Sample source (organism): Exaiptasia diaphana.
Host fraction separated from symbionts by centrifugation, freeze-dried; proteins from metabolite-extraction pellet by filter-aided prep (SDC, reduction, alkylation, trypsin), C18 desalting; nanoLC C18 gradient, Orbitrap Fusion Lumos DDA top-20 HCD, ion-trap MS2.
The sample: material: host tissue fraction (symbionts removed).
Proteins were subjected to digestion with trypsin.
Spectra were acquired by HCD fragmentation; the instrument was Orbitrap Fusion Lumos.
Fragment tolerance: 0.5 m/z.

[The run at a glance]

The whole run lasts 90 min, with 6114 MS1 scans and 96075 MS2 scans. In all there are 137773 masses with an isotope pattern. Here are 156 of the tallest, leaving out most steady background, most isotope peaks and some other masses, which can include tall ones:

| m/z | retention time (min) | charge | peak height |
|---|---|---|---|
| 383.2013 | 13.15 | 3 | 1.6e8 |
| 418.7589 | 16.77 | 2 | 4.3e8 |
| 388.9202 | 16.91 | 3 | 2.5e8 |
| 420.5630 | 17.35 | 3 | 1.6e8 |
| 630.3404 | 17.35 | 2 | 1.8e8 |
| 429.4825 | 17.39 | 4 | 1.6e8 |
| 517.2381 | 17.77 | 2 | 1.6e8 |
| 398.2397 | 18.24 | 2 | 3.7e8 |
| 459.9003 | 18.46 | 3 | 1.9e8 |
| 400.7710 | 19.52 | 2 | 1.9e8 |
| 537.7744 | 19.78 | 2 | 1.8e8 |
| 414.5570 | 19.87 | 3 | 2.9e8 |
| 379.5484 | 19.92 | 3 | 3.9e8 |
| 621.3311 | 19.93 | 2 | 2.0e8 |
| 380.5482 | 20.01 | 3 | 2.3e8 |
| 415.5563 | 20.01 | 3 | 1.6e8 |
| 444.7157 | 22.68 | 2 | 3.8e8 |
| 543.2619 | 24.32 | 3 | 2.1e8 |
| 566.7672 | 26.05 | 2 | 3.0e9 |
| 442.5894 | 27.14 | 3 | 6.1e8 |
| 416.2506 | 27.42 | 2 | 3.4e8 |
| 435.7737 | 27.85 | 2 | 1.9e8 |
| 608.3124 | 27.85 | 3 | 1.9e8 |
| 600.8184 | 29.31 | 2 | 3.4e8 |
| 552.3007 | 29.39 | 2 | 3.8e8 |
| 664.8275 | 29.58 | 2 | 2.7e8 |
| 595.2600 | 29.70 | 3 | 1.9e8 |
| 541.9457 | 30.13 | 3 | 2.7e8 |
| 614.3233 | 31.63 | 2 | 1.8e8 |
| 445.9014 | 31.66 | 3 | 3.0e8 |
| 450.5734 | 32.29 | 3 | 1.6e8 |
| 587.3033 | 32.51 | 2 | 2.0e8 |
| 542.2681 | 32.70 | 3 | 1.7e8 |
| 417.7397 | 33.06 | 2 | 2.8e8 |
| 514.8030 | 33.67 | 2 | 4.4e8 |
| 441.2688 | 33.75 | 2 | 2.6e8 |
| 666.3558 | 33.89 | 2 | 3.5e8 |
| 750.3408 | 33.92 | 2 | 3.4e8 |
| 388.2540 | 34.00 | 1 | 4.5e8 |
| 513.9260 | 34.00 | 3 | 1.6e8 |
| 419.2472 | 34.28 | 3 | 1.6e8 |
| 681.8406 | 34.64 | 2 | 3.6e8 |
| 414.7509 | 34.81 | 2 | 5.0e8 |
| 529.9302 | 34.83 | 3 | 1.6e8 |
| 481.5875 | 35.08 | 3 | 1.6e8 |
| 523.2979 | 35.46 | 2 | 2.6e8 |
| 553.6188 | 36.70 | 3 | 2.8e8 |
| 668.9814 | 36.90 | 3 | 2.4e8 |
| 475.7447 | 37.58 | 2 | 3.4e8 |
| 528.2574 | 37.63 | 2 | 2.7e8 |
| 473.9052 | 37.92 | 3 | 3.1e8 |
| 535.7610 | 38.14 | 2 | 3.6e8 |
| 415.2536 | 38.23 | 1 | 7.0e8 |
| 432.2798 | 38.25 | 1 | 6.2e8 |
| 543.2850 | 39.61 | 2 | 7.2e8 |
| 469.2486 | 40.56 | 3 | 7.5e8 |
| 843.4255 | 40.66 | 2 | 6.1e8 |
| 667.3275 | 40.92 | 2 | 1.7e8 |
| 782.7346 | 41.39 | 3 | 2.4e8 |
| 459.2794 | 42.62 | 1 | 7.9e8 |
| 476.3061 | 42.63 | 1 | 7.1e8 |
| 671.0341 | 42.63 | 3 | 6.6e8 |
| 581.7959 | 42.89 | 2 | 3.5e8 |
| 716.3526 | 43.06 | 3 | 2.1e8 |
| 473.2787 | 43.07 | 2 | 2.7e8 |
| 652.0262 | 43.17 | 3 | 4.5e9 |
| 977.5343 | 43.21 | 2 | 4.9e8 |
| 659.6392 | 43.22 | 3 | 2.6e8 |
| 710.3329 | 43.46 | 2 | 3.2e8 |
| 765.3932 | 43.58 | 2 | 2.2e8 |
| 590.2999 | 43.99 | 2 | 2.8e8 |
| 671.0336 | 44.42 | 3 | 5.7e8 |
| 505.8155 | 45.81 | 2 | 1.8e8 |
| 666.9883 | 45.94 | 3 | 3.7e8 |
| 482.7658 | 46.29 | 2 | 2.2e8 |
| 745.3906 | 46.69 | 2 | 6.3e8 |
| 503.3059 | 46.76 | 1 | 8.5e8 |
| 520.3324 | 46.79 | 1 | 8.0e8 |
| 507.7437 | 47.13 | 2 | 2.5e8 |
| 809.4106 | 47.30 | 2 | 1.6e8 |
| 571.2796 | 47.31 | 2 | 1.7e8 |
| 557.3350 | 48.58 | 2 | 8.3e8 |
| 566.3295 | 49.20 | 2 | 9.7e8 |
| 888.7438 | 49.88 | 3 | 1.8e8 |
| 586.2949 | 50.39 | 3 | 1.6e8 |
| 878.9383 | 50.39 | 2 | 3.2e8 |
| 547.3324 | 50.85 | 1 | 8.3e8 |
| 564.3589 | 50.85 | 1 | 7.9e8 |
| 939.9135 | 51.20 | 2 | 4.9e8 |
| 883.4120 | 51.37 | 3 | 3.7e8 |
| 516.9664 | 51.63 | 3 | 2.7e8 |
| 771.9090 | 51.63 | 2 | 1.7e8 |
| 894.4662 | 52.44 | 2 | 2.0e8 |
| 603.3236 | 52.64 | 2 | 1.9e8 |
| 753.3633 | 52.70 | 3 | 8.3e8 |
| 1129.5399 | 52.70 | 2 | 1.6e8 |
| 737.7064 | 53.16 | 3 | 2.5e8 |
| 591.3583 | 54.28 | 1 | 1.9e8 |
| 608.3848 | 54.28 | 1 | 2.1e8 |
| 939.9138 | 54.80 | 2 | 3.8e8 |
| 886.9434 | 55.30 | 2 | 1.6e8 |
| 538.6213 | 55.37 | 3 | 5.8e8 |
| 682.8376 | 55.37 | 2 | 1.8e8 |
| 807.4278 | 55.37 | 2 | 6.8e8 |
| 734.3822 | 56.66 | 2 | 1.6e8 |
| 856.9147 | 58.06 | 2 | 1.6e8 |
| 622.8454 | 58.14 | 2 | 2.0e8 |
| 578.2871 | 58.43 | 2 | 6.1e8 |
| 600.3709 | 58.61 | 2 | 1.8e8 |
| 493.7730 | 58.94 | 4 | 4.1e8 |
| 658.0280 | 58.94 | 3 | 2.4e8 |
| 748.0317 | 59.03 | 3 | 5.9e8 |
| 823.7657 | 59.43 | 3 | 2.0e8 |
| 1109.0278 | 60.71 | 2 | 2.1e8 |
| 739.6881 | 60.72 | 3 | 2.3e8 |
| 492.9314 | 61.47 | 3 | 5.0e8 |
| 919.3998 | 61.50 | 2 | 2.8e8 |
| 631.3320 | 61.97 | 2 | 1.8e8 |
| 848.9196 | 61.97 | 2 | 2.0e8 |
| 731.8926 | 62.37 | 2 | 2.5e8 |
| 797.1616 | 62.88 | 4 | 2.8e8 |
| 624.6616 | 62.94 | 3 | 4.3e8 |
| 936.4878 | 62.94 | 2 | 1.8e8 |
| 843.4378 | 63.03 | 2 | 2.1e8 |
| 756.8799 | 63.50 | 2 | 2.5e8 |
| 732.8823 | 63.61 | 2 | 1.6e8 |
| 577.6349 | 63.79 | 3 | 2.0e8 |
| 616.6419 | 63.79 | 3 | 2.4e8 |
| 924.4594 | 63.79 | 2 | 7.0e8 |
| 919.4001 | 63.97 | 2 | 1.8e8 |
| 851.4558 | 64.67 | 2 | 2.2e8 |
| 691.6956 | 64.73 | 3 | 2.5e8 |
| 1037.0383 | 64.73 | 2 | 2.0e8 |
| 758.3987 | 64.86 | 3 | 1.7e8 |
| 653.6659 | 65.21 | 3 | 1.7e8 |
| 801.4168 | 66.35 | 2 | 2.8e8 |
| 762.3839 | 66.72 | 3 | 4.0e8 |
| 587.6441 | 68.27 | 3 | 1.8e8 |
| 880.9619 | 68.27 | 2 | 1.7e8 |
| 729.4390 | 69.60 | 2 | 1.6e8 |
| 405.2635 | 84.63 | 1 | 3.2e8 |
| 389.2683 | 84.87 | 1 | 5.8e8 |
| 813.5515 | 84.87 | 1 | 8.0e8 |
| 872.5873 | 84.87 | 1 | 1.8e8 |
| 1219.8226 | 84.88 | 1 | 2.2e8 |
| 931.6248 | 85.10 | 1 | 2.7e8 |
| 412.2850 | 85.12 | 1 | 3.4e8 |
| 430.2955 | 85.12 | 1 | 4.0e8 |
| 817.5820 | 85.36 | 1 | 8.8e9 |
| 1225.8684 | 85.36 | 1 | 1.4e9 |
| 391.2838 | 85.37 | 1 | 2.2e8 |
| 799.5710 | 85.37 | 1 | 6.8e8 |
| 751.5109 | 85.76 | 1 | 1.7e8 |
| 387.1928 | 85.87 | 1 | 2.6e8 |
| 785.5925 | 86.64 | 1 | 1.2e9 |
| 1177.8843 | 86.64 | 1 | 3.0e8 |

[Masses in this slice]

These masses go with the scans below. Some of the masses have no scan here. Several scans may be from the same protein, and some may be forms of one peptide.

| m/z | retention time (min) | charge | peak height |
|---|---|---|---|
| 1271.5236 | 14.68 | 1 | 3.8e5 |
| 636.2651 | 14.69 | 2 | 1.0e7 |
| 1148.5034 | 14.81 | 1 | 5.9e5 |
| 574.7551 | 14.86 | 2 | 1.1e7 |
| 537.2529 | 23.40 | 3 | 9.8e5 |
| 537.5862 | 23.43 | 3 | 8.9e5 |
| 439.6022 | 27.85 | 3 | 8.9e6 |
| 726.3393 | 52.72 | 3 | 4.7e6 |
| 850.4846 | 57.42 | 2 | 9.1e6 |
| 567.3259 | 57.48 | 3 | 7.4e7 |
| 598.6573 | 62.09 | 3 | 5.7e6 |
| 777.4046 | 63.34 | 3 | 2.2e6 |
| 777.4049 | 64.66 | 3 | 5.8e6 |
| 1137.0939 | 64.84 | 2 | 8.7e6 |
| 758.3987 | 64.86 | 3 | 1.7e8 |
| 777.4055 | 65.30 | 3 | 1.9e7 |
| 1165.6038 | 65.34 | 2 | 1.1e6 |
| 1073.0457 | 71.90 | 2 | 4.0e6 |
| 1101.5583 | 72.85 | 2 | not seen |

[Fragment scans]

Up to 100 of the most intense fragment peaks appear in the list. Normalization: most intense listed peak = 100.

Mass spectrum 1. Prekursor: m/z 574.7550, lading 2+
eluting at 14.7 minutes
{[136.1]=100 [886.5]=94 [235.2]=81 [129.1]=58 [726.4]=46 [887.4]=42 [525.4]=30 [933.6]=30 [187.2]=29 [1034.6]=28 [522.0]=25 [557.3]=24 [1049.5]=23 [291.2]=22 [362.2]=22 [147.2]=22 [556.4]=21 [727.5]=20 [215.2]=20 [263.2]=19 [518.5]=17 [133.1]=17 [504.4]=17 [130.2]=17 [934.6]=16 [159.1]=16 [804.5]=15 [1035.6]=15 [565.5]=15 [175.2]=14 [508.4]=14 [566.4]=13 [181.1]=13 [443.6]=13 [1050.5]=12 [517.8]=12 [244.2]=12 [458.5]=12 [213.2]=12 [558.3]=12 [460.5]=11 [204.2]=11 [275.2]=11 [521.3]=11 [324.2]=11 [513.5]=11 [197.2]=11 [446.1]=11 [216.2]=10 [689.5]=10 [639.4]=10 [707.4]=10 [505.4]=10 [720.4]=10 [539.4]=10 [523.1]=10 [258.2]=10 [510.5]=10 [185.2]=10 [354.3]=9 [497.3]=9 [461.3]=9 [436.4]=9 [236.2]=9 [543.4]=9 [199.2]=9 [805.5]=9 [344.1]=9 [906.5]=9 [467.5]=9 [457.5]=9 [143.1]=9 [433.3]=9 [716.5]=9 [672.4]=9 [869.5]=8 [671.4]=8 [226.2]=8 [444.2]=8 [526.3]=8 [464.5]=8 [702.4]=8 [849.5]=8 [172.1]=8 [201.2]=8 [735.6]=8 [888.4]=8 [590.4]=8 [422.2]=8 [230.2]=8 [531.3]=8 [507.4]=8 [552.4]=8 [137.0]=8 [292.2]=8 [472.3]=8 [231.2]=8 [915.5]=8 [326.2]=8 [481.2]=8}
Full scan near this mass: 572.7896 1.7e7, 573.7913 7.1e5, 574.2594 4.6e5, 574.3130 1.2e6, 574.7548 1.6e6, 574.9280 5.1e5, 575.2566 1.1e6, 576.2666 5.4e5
Proposed peptide: VYC(+57.02)SNYASGK 99%
Assigned peaks: 129.1 is y1-H2O; 136.1 is Imm-Y; 147.2 is y1; 187.2 is y2-NH3; 204.2 is y2; 235.2 is a2; 263.2 is b2; 291.2 is y3; 362.2 is y4; 507.4 is y5-H2O; 525.4 is y5; 526.3 is y5 M+1; 639.4 is y6; 726.4 is y7; 727.5 is y7 M+1; 869.5 is y8-NH3; 886.5 is y8; 887.4 is y8 M+1; 1049.5 is y9; 1050.5 is y9 M+1

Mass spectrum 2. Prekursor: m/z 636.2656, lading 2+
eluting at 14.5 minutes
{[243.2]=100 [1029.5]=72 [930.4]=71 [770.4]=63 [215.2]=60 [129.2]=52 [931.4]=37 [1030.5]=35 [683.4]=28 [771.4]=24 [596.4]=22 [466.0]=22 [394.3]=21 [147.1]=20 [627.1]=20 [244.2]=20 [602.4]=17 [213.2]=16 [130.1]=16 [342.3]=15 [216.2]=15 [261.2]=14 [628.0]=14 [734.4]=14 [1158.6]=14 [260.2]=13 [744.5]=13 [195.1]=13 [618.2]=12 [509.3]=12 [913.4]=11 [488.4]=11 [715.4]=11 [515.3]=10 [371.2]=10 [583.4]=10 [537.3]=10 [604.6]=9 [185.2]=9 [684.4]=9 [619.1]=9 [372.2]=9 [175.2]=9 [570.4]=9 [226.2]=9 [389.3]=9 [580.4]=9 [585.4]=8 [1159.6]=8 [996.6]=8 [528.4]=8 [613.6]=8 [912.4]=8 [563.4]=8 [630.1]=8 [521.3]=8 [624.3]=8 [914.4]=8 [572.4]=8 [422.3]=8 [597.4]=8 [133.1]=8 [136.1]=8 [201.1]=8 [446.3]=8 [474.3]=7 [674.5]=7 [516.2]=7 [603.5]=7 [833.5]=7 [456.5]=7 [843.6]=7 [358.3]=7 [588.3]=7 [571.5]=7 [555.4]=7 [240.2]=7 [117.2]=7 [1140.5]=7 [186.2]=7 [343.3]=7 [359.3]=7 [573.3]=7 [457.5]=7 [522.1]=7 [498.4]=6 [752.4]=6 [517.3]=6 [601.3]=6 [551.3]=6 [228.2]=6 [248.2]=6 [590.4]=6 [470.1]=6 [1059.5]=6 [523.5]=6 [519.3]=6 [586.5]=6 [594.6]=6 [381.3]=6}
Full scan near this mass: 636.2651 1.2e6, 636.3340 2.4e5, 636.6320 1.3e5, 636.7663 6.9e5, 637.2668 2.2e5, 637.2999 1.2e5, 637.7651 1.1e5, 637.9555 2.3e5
Proposed peptide: LEVC(+57.02)SSSDC(+57.02)SK 99%
Assigned peaks: 129.2 is y1-H2O; 147.1 is y1; 215.2 is a2; 243.2 is b2; 342.3 is b3; 394.3 is y3; 466.0 is y8++; 474.3 is a4; 509.3 is y4; 515.3 is y9++; 596.4 is y5; 597.4 is y5 M+1; 683.4 is y6; 684.4 is y6 M+1; 752.4 is y7-H2O; 770.4 is y7; 771.4 is y7 M+1; 912.4 is y8-H2O; 913.4 is y8-NH3; 914.4 is y8-NH3 M+1; 930.4 is y8; 931.4 is y8 M+1; 1029.5 is y9; 1030.5 is y9 M+1; 1140.5 is y10-H2O; 1158.6 is y10; 1159.6 is y10 M+1

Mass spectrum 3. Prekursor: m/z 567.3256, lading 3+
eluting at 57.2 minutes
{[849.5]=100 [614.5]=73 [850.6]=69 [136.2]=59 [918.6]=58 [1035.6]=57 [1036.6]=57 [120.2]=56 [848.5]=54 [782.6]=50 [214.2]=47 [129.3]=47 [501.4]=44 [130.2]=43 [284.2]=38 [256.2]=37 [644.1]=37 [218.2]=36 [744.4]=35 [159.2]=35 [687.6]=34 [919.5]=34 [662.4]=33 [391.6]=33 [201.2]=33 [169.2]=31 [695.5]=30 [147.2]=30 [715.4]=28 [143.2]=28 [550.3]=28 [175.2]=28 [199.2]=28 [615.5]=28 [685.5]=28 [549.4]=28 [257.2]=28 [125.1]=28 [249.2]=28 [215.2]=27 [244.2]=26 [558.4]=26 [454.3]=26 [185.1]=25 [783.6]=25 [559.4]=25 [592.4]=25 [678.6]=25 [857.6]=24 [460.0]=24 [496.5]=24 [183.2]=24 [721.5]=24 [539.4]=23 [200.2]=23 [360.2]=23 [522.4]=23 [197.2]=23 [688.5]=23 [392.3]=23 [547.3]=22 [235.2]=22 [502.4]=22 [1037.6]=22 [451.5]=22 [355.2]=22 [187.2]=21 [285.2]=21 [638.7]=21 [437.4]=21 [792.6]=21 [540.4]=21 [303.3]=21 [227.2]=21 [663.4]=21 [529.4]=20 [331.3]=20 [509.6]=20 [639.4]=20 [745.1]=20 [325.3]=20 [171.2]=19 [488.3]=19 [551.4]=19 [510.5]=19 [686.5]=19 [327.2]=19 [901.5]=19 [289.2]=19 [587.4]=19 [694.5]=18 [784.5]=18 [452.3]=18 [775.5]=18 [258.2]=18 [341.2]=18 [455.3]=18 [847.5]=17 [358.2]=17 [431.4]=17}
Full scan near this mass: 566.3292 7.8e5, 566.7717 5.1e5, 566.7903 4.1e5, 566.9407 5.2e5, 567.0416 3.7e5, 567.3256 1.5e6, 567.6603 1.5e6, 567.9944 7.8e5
Proposed peptide: VNLPHGWNPALGLIAK 99%
Assigned peaks: 129.3 is y1-H2O; 147.2 is y1; 159.2 is Imm-W; 197.2 is b2-NH3; 214.2 is b2; 218.2 is y2; 327.2 is b3; 331.3 is y3; 391.6 is y8++; 460.0 is b8++; 501.4 is y5; 614.5 is y6; 615.5 is y6 M+1; 685.5 is y7; 687.6 is y13++; 744.4 is y14++; 782.6 is y8; 783.6 is y8 M+1; 918.6 is b8; 919.5 is b8 M+1

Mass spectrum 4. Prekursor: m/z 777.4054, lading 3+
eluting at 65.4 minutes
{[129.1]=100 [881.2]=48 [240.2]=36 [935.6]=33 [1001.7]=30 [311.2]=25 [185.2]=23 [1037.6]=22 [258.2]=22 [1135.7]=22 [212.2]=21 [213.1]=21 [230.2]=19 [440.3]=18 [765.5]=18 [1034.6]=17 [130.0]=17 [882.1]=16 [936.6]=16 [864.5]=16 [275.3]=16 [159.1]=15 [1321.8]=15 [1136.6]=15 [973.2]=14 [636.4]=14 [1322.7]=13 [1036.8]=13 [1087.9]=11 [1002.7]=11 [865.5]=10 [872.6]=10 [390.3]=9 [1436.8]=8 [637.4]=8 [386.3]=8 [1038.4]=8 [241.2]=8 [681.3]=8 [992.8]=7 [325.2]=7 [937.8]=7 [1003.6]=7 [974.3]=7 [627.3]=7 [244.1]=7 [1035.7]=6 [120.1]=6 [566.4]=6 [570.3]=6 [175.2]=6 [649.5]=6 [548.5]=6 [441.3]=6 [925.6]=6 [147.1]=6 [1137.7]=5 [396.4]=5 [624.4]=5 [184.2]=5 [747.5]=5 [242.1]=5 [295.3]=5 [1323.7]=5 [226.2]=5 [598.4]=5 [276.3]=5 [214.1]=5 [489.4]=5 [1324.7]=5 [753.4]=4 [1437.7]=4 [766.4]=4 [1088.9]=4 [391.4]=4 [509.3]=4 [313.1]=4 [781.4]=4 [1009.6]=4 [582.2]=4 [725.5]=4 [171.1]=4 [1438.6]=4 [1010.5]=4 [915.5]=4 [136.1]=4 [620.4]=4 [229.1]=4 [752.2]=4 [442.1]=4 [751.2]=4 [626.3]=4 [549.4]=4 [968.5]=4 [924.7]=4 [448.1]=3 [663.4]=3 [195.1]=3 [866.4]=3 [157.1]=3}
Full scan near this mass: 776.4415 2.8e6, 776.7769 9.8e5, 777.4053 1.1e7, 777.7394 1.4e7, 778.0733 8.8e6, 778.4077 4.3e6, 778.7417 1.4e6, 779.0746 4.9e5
Proposed peptide: (+57.02)-VTAGPSPNLDWTVAVEFVDKK 90%
Assigned peaks: 120.1 is Imm-F; 129.1 is a1 or y1-H2O; 147.1 is y1; 157.1 is b1; 159.1 is Imm-W; 230.2 is a2; 240.2 is b2-H2O; 258.2 is b2; 275.3 is y2; 311.2 is b3-H2O; 386.3 is b4; 390.3 is y3; 489.4 is y4; 570.3 is b6; 598.4 is b11++; 636.4 is y5; 747.5 is y6-H2O; 753.4 is a8; 765.5 is y6; 781.4 is b8; 864.5 is y7; 865.5 is y7 M+1; 881.2 is y15++; 924.7 is y16++; 935.6 is y8; 936.6 is y8 M+1; 973.2 is y17++; 1001.7 is y18++; 1009.6 is b10; 1034.6 is y9; 1035.7 is y9 M+1; 1087.9 is y20++; 1135.7 is y10; 1136.6 is y10 M+1; 1321.8 is y11; 1322.7 is y11 M+1; 1436.8 is y12; 1437.7 is y12 M+1

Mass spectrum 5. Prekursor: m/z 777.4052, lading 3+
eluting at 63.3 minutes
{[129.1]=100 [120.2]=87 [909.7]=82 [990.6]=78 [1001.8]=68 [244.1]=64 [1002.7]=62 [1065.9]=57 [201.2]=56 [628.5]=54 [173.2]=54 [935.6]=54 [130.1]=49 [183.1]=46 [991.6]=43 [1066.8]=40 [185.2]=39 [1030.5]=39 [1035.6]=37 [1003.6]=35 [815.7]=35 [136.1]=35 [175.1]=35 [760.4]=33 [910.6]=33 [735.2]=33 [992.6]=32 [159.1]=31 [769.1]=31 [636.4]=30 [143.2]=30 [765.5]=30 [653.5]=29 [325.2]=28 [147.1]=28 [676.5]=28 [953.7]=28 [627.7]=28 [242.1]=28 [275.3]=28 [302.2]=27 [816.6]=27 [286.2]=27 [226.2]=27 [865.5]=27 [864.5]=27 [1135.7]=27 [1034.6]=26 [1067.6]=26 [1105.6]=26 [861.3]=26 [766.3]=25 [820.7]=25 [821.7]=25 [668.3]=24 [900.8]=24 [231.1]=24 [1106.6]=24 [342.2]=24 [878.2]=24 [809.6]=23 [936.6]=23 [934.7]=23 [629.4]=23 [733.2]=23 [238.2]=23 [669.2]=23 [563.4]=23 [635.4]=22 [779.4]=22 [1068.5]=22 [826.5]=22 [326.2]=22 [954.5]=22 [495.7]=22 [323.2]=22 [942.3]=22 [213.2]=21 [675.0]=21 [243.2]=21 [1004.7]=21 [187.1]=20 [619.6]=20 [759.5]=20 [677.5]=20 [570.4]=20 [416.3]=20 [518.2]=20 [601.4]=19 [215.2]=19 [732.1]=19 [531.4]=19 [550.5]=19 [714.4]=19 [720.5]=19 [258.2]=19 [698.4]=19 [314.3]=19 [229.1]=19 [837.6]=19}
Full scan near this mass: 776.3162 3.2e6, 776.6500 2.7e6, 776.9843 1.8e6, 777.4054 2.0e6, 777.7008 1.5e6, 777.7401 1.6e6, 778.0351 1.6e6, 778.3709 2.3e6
The same precursor as scan 4, but 2 min earlier. A modification may sit on another residue here, which would move the fragments between the two sites. The peaks in common include that scan's y1, y2, y5, y6, y7, y8, y9 and y10.
Proposed peptide: VTAGPSPNLD(+57.02)WTVAVEFVDKK 70%
Assigned peaks: 120.2 is Imm-F; 129.1 is y1-H2O; 147.1 is y1; 159.1 is Imm-W; 173.2 is a2; 183.1 is b2-H2O; 201.2 is b2; 244.1 is a3; 258.2 is y2-NH3; 275.3 is y2; 636.4 is y5; 698.4 is b13++; 765.5 is y6; 837.6 is b9; 861.3 is y14++; 864.5 is y7; 909.7 is y15++; 935.6 is y8; 936.6 is y8 M+1; 1001.8 is y17++; 1030.5 is y18++; 1034.6 is y9; 1065.9 is y19++; 1135.7 is y10

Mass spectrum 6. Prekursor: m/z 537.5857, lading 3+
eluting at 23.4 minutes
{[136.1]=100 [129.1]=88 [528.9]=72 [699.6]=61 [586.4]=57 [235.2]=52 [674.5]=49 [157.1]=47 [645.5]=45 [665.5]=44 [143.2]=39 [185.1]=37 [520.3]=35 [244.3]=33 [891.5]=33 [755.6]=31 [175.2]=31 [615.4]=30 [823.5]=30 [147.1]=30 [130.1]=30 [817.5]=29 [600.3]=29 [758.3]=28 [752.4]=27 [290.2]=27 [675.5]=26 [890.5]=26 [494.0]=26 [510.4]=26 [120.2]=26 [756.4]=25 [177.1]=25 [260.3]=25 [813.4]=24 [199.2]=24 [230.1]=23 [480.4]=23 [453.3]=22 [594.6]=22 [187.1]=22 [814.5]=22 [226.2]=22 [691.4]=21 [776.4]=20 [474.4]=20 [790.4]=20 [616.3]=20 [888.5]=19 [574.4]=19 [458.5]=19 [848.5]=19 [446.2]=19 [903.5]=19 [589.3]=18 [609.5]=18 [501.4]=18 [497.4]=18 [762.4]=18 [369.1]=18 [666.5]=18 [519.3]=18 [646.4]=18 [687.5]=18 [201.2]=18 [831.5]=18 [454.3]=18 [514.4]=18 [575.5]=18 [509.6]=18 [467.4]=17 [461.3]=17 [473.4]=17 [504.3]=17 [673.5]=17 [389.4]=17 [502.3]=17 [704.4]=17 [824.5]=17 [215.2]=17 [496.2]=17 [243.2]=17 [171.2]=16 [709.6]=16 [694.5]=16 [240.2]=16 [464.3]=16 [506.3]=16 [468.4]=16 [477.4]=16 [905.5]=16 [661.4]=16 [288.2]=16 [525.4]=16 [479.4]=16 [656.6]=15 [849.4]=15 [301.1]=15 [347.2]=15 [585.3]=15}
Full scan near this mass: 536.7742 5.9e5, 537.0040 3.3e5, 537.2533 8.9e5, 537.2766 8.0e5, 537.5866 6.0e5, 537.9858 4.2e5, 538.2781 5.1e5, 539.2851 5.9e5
Proposed peptide: VYC(+57.02)SNYASGKFTGR isolated at M+1 99%
Assigned peaks: 120.2 is Imm-F; 136.1 is Imm-Y; 157.1 is y1-H2O; 175.2 is y1; 235.2 is a2; 473.4 is b8++; 480.4 is y4; 494.0 is y9++; 510.4 is b4; 594.6 is y11++; 665.5 is y6; 666.5 is y6 M+1; 674.5 is y12++; 752.4 is y7; 823.5 is y8; 824.5 is y8 M+1

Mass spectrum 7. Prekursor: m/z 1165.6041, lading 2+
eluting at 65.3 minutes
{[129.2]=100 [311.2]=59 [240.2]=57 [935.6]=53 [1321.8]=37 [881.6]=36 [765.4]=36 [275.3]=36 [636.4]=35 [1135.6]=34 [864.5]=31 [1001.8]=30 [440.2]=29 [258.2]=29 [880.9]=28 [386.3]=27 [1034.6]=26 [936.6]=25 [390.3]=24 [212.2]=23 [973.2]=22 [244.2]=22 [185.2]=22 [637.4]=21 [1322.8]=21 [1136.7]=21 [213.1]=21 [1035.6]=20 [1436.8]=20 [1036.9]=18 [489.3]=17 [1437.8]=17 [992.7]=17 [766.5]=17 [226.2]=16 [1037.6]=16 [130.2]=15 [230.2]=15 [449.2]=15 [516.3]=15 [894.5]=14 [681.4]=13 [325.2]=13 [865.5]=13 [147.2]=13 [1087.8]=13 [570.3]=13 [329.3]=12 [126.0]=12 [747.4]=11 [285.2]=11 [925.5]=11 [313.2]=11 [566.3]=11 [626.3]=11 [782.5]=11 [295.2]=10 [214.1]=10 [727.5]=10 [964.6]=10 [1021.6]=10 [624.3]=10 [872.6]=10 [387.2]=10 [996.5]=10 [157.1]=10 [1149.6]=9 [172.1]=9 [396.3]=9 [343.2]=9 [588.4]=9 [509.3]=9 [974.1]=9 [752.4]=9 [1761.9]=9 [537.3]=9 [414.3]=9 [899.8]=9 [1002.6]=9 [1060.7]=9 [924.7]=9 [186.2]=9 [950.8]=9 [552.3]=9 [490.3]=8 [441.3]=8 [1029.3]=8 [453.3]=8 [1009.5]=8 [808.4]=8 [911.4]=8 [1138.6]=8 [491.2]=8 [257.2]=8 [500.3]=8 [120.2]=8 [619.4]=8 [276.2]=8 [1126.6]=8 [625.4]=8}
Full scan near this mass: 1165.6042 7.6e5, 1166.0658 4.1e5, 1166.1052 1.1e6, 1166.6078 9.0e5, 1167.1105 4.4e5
Same neutral mass as scan 4, in a different charge state and at about the same time. Shared peaks include scan 4's y9, y10, y11, y12, y16++, y17++, y18++ and y20++.
Proposed peptide: (+57.02)-VTAGPSPNLDWTVAVEFVDKK 90%
Assigned peaks: 120.2 is Imm-F; 129.2 is a1; 147.2 is y1; 157.1 is b1; 230.2 is a2; 240.2 is b2-H2O; 257.2 is y2-H2O; 258.2 is b2; 275.3 is y2; 311.2 is b3-H2O; 329.3 is b3; 386.3 is b4; 387.2 is b4 M+1; 390.3 is y3; 489.3 is y4; 552.3 is b6-H2O; 570.3 is b6; 619.4 is y5-NH3; 636.4 is y5; 747.4 is y6-H2O; 765.4 is y6; 766.5 is y6 M+1; 864.5 is y7; 865.5 is y7 M+1; 894.5 is b9; 924.7 is y16++; 935.6 is y8; 936.6 is y8 M+1; 973.2 is y17++; 1001.8 is y18++; 1009.5 is b10; 1034.6 is y9; 1035.6 is y9 M+1; 1087.8 is y20++; 1135.6 is y10; 1136.7 is y10 M+1; 1321.8 is y11; 1322.8 is y11 M+1; 1436.8 is y12; 1437.8 is y12 M+1

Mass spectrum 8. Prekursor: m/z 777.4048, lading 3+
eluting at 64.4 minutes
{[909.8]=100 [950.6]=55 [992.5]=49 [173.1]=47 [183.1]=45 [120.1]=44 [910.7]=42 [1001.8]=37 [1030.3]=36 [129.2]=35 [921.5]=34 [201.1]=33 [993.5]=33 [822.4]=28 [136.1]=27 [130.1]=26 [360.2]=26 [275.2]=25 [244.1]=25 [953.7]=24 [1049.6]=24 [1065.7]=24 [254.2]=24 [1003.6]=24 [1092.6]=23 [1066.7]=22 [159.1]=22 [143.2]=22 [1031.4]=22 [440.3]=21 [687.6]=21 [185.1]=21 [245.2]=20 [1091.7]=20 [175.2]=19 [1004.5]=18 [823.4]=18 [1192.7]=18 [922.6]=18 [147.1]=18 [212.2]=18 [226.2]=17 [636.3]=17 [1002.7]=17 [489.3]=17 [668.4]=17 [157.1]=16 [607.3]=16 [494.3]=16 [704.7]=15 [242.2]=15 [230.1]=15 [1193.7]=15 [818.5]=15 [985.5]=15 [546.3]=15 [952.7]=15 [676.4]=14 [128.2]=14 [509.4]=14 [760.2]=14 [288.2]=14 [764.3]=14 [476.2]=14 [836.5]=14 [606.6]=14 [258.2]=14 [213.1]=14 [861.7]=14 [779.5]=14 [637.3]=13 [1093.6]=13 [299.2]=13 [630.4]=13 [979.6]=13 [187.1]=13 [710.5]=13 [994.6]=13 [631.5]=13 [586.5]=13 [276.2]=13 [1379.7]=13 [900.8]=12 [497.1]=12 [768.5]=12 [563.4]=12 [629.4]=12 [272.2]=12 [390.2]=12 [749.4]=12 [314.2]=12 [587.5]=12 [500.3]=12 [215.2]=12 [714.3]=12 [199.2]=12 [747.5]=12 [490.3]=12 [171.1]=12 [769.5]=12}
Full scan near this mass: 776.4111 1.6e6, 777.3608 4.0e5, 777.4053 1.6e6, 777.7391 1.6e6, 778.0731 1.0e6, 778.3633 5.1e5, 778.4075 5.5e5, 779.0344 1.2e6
The same neutral mass as scan 7, in a different charge state. A modification may sit on another residue here, which would move the fragments between the two sites. Recurring here: scan 7's y1, y2, y3, y4 and y5.
Proposed peptide: VTAGPSPNLDWTVAVE(+57.02)FVDKK 90%
Assigned peaks: 120.1 is Imm-F; 129.2 is y1-H2O; 147.1 is y1; 159.1 is Imm-W; 173.1 is a2; 183.1 is b2-H2O; 201.1 is b2; 244.1 is a3; 254.2 is b3-H2O; 258.2 is y2-NH3; 272.2 is b3; 275.2 is y2; 390.2 is y3; 489.3 is y4; 546.3 is y9++; 636.3 is y5; 747.5 is y12++; 822.4 is y6; 823.4 is y6 M+1; 909.8 is y15++; 921.5 is y7; 922.6 is y7 M+1; 992.5 is y8; 993.5 is y8 M+1; 1001.8 is y17++; 1030.3 is y18++; 1065.7 is y19++; 1091.7 is y9; 1092.6 is b20++; 1192.7 is y10; 1193.7 is y10 M+1

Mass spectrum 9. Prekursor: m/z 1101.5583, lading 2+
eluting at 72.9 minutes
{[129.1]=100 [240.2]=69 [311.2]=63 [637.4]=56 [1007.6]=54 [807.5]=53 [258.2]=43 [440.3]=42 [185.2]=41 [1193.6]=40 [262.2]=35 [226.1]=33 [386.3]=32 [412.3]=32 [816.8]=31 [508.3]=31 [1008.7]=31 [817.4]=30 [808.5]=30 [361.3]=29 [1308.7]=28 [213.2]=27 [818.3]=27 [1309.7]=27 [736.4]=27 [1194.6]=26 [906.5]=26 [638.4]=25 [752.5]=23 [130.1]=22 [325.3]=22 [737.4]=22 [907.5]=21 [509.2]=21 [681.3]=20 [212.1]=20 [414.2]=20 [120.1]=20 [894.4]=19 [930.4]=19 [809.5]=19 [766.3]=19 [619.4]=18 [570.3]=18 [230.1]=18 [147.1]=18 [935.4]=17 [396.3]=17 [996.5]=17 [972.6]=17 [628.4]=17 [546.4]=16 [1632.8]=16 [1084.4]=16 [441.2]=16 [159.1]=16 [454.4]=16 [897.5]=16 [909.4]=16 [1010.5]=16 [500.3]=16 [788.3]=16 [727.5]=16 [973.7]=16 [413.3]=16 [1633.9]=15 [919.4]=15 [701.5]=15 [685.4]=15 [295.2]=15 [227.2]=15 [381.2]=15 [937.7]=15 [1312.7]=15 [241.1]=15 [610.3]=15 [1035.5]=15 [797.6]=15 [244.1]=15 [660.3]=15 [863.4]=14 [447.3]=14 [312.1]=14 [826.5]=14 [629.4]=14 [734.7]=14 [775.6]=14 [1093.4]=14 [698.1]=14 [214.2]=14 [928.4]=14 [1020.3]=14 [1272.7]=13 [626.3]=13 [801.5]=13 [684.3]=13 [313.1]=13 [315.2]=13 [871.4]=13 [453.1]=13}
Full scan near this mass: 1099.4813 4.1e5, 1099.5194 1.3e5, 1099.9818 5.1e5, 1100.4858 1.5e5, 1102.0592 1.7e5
Compared with scan 8, the neutral mass is about 128.09 Da lighter. Recurring here: that scan's y1. Moved by the same mass, divided by the ion's charge: scan 8's y3 to 262.2 (y2 here), y4 to 361.3 (y3 here), y5 to 508.3 (y4 here), y17++ to 937.7.
Proposed peptide: (+57.02)-VTAGPSPNLDWTVAVEFVDK 70%
Assigned peaks: 120.1 is Imm-F; 129.1 is a1; 147.1 is y1; 159.1 is Imm-W; 230.1 is a2; 240.2 is b2-H2O; 244.1 is y2-H2O; 258.2 is b2; 262.2 is y2; 311.2 is b3-H2O; 361.3 is y3; 386.3 is b4; 508.3 is y4; 570.3 is b6; 637.4 is y5; 638.4 is y5 M+1; 736.4 is y6; 807.5 is y7; 808.5 is y7 M+1; 816.8 is y14++; 894.4 is b9; 906.5 is y8; 937.7 is y17++; 1007.6 is y9; 1008.7 is y9 M+1; 1193.6 is y10; 1194.6 is y10 M+1; 1308.7 is y11; 1309.7 is y11 M+1; 1632.8 is y14; 1633.9 is y14 M+1

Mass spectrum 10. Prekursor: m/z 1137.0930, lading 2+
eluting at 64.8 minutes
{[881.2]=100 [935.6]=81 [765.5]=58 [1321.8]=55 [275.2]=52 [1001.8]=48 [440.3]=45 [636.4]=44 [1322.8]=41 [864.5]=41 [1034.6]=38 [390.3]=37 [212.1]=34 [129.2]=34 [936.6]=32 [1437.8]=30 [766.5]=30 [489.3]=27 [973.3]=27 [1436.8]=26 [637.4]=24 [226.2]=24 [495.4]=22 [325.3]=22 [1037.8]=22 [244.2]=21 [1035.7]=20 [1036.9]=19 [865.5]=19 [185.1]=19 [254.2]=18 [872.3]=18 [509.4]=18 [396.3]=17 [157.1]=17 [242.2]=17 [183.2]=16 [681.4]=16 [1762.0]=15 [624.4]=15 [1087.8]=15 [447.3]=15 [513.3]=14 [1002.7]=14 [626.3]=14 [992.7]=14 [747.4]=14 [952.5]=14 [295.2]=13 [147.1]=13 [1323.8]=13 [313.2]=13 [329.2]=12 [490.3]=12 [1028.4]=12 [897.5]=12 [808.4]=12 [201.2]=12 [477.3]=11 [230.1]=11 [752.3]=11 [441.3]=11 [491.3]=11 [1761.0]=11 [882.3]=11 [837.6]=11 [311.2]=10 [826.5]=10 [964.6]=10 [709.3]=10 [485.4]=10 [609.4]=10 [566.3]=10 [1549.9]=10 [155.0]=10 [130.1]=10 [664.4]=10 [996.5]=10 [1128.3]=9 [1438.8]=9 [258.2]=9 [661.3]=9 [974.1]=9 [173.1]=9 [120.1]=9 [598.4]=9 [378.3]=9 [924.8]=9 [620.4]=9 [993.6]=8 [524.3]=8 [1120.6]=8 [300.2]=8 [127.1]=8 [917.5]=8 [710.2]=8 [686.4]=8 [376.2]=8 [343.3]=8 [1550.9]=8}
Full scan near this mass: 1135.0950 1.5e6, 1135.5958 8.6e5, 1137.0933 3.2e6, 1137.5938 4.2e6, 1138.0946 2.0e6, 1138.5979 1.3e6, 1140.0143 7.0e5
Relative to scan 8, this peptide measures about 57.02 Da lighter. Shared peaks include scan 8's b2, y1, y2, y3, y4 and y5. Moved by the same mass, divided by the ion's charge: that scan's y6 to 765.5, y7 to 864.5, y8 to 935.6, y9 to 1034.6, y15++ to 881.2.
Proposed peptide: VTAGPSPNLDWTVAVEFVDKK 99%
Assigned peaks: 120.1 is Imm-F; 129.2 is y1-H2O; 147.1 is y1; 173.1 is a2; 183.2 is b2-H2O; 201.2 is b2; 244.2 is a3; 254.2 is b3-H2O; 258.2 is y2-NH3; 275.2 is y2; 311.2 is b4-H2O; 329.2 is b4; 390.3 is y3; 485.4 is a6; 489.3 is y4; 495.4 is b6-H2O; 513.3 is b6; 636.4 is y5; 637.4 is y5 M+1; 747.4 is y6-H2O; 765.5 is y6; 766.5 is y6 M+1; 837.6 is b9; 864.5 is y7; 865.5 is y7 M+1; 881.2 is y15++; 917.5 is y8-H2O; 924.8 is y16++; 935.6 is y8; 936.6 is y8 M+1; 952.5 is b10; 973.3 is y17++; 1001.8 is y18++; 1034.6 is y9; 1035.7 is y9 M+1; 1087.8 is y20++; 1120.6 is b11-H2O; 1128.3 is parent-H2O++; 1321.8 is y11; 1322.8 is y11 M+1; 1436.8 is y12; 1549.9 is y13; 1550.9 is y13 M+1; 1761.0 is y15

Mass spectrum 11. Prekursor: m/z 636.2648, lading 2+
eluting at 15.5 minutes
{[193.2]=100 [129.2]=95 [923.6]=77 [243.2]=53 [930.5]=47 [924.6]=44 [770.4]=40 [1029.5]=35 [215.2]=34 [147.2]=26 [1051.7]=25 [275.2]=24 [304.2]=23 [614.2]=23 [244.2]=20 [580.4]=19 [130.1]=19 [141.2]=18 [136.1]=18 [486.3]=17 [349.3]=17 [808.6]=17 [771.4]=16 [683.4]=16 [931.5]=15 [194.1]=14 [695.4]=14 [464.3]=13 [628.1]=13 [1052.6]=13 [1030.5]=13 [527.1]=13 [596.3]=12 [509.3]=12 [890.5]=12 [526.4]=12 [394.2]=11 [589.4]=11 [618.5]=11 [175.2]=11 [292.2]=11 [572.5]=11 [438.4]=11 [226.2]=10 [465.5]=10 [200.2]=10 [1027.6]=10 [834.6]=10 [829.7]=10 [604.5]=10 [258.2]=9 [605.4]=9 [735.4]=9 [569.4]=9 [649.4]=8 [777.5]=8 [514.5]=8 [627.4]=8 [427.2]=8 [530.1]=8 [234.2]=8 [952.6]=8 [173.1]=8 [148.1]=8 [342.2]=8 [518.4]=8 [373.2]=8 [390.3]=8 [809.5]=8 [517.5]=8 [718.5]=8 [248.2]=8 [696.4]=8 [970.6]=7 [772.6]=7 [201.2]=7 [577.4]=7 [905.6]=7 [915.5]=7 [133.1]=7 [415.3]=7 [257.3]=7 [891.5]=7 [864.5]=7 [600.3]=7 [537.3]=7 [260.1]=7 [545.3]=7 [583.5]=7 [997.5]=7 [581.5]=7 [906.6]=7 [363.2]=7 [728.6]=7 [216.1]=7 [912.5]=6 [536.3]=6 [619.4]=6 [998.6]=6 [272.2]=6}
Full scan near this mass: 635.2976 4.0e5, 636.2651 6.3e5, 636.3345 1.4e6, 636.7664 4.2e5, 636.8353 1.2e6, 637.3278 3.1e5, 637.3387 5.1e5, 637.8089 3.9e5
Same precursor as scan 2. Shared peaks include that scan's y1, y3, y4, y5, y6, y7, y8 and y9.
Proposed peptide: LEVC(+57.02)SSSDC(+57.02)SK 99%
Assigned peaks: 129.2 is y1-H2O; 147.2 is y1; 215.2 is a2; 234.2 is y2; 243.2 is b2; 342.2 is b3; 394.2 is y3; 509.3 is y4; 589.4 is b5; 596.3 is y5; 627.4 is parent-H2O++; 683.4 is y6; 770.4 is y7; 771.4 is y7 M+1; 930.5 is y8; 931.5 is y8 M+1; 1029.5 is y9; 1030.5 is y9 M+1

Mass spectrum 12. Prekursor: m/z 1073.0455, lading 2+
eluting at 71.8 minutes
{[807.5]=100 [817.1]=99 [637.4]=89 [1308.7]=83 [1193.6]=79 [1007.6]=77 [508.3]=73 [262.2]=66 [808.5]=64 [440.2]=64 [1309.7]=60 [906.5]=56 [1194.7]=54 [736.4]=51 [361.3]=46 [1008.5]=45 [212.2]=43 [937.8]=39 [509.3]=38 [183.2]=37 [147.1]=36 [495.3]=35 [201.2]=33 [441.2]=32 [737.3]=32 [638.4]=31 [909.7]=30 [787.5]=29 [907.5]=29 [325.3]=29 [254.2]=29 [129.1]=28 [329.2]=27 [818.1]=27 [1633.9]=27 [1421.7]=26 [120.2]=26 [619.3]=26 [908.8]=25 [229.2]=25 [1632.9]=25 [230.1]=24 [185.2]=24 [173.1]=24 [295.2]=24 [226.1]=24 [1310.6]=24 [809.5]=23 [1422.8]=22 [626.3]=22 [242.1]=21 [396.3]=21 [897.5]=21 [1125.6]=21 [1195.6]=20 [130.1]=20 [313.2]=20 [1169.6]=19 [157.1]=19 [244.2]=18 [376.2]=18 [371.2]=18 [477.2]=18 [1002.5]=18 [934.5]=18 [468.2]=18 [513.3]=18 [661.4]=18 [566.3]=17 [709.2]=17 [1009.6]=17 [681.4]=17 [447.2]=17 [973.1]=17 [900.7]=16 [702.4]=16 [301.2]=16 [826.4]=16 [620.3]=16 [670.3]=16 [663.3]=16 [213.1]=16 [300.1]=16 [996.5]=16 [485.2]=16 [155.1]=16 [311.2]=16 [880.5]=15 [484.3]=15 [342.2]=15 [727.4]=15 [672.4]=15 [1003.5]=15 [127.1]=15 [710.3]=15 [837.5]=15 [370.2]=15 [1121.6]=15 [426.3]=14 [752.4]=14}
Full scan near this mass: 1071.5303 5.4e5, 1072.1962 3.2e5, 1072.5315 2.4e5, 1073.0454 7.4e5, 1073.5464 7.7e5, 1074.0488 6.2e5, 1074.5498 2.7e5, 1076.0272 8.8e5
Against scan 10, this peptide measures about 128.10 Da lighter. The peaks in common include scan 10's b2, b4, b6, b9 and y1. Shifted by that mass: that scan's y3 to 262.2 (y2 here), y4 to 361.3 (y3 here), y5 to 508.3 (y4 here), y6 to 637.4 (y5 here), y7 to 736.4 (y6 here).
Proposed peptide: VTAGPSPNLDWTVAVEFVDK 99%
Assigned peaks: 120.2 is Imm-F; 129.1 is y1-H2O; 147.1 is y1; 173.1 is a2; 183.2 is b2-H2O; 201.2 is b2; 244.2 is a3 or y2-H2O; 254.2 is b3-H2O; 262.2 is y2; 301.2 is a4; 311.2 is b4-H2O; 329.2 is b4; 361.3 is y3; 426.3 is b5; 485.2 is a6; 495.3 is b6-H2O; 508.3 is y4; 513.3 is b6; 637.4 is y5; 638.4 is y5 M+1; 736.4 is y6; 737.3 is y6 M+1; 807.5 is y7; 808.5 is y7 M+1; 817.1 is y14++; 837.5 is b9; 906.5 is y8; 907.5 is y8 M+1; 934.5 is b10-H2O; 937.8 is y17++; 973.1 is y18++; 1007.6 is y9; 1008.5 is y9 M+1; 1121.6 is b11-NH3; 1193.6 is y10; 1194.7 is y10 M+1; 1308.7 is y11; 1309.7 is y11 M+1; 1421.7 is y12; 1422.8 is y12 M+1; 1632.9 is y14; 1633.9 is y14 M+1

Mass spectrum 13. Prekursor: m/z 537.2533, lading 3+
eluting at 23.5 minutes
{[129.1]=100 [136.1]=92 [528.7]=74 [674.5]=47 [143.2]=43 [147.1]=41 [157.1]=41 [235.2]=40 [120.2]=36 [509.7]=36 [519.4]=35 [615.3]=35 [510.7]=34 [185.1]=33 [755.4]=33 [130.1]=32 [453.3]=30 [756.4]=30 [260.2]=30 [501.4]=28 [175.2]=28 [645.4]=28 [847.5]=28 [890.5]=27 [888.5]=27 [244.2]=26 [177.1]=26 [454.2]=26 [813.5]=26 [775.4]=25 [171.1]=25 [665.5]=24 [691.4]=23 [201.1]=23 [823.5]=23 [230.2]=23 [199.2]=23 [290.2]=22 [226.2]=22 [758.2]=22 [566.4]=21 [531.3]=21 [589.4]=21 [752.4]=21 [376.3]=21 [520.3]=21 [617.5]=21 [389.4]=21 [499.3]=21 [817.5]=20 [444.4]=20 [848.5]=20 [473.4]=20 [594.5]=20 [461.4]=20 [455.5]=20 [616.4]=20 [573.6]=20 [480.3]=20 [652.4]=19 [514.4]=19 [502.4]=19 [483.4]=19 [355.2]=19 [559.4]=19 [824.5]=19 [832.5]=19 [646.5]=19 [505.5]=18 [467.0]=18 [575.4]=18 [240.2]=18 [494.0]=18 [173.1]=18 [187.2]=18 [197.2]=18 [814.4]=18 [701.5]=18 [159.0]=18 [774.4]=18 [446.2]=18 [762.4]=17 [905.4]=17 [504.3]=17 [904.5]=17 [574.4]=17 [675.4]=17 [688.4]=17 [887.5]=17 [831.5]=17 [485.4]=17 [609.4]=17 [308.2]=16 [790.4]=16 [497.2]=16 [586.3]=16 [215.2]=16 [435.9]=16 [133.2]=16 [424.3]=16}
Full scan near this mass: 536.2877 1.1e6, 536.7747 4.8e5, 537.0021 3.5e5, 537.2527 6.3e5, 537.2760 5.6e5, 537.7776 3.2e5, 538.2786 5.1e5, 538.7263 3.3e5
Proposed peptide: VYC(+57.02)SNYASGKFTGR 55%
Assigned peaks: 120.2 is Imm-F; 136.1 is Imm-Y; 157.1 is y1-H2O; 175.2 is y1; 235.2 is a2; 473.4 is b8++; 480.3 is y4; 494.0 is y9++; 594.5 is y11++; 665.5 is y6 or y12-H2O++; 674.5 is y12++; 752.4 is y7; 823.5 is y8

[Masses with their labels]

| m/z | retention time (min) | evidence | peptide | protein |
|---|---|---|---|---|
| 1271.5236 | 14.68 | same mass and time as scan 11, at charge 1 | LEVC(+57.02)SSSDC(+57.02)SK | Uncharacterized protein (A0A913XLF7) |
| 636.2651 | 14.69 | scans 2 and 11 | LEVC(+57.02)SSSDC(+57.02)SK | Uncharacterized protein (A0A913XLF7) |
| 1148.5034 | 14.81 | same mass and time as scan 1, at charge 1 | VYC(+57.02)SNYASGK | Uncharacterized protein (A0A913XLF7) |
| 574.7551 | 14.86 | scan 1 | VYC(+57.02)SNYASGK | Uncharacterized protein (A0A913XLF7) |
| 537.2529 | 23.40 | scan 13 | VYC(+57.02)SNYASGKFTGR (uncertain) | Uncharacterized protein (A0A913XLF7), if the peptide is right |
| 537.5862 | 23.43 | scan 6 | VYC(+57.02)SNYASGKFTGR isolated at M+1 | Uncharacterized protein (A0A913XLF7) |
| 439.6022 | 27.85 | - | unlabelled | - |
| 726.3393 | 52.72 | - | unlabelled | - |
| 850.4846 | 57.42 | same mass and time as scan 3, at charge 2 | VNLPHGWNPALGLIAK | Uncharacterized protein (A0A913XLF7) |
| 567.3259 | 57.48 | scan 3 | VNLPHGWNPALGLIAK | Uncharacterized protein (A0A913XLF7) |
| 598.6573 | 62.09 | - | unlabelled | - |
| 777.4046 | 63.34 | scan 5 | VTAGPSPNLD(+57.02)WTVAVEFVDKK (uncertain) | Uncharacterized protein (A0A913XLF7), if the peptide is right |
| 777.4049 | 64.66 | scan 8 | VTAGPSPNLDWTVAVE(+57.02)FVDKK | Uncharacterized protein (A0A913XLF7) |
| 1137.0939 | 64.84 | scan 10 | VTAGPSPNLDWTVAVEFVDKK | Uncharacterized protein (A0A913XLF7) |
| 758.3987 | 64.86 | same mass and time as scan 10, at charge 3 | VTAGPSPNLDWTVAVEFVDKK | Uncharacterized protein (A0A913XLF7) |
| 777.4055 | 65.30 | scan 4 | (+57.02)-VTAGPSPNLDWTVAVEFVDKK | Uncharacterized protein (A0A913XLF7) |
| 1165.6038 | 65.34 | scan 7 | (+57.02)-VTAGPSPNLDWTVAVEFVDKK | Uncharacterized protein (A0A913XLF7) |
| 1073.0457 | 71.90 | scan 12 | VTAGPSPNLDWTVAVEFVDK | Uncharacterized protein (A0A913XLF7) |
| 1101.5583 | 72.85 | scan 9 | (+57.02)-VTAGPSPNLDWTVAVEFVDK (uncertain) | Uncharacterized protein (A0A913XLF7), if the peptide is right |

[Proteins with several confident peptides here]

- Scans 1, 2, 3, 4, 6, 7, 8, 10, 11 and 12: 6 peptides of Uncharacterized protein (A0A913XLF7). These scans cover residues 69-109 and 127-147 of its 298 residues. Scans 5, 9 and 13 may belong here too.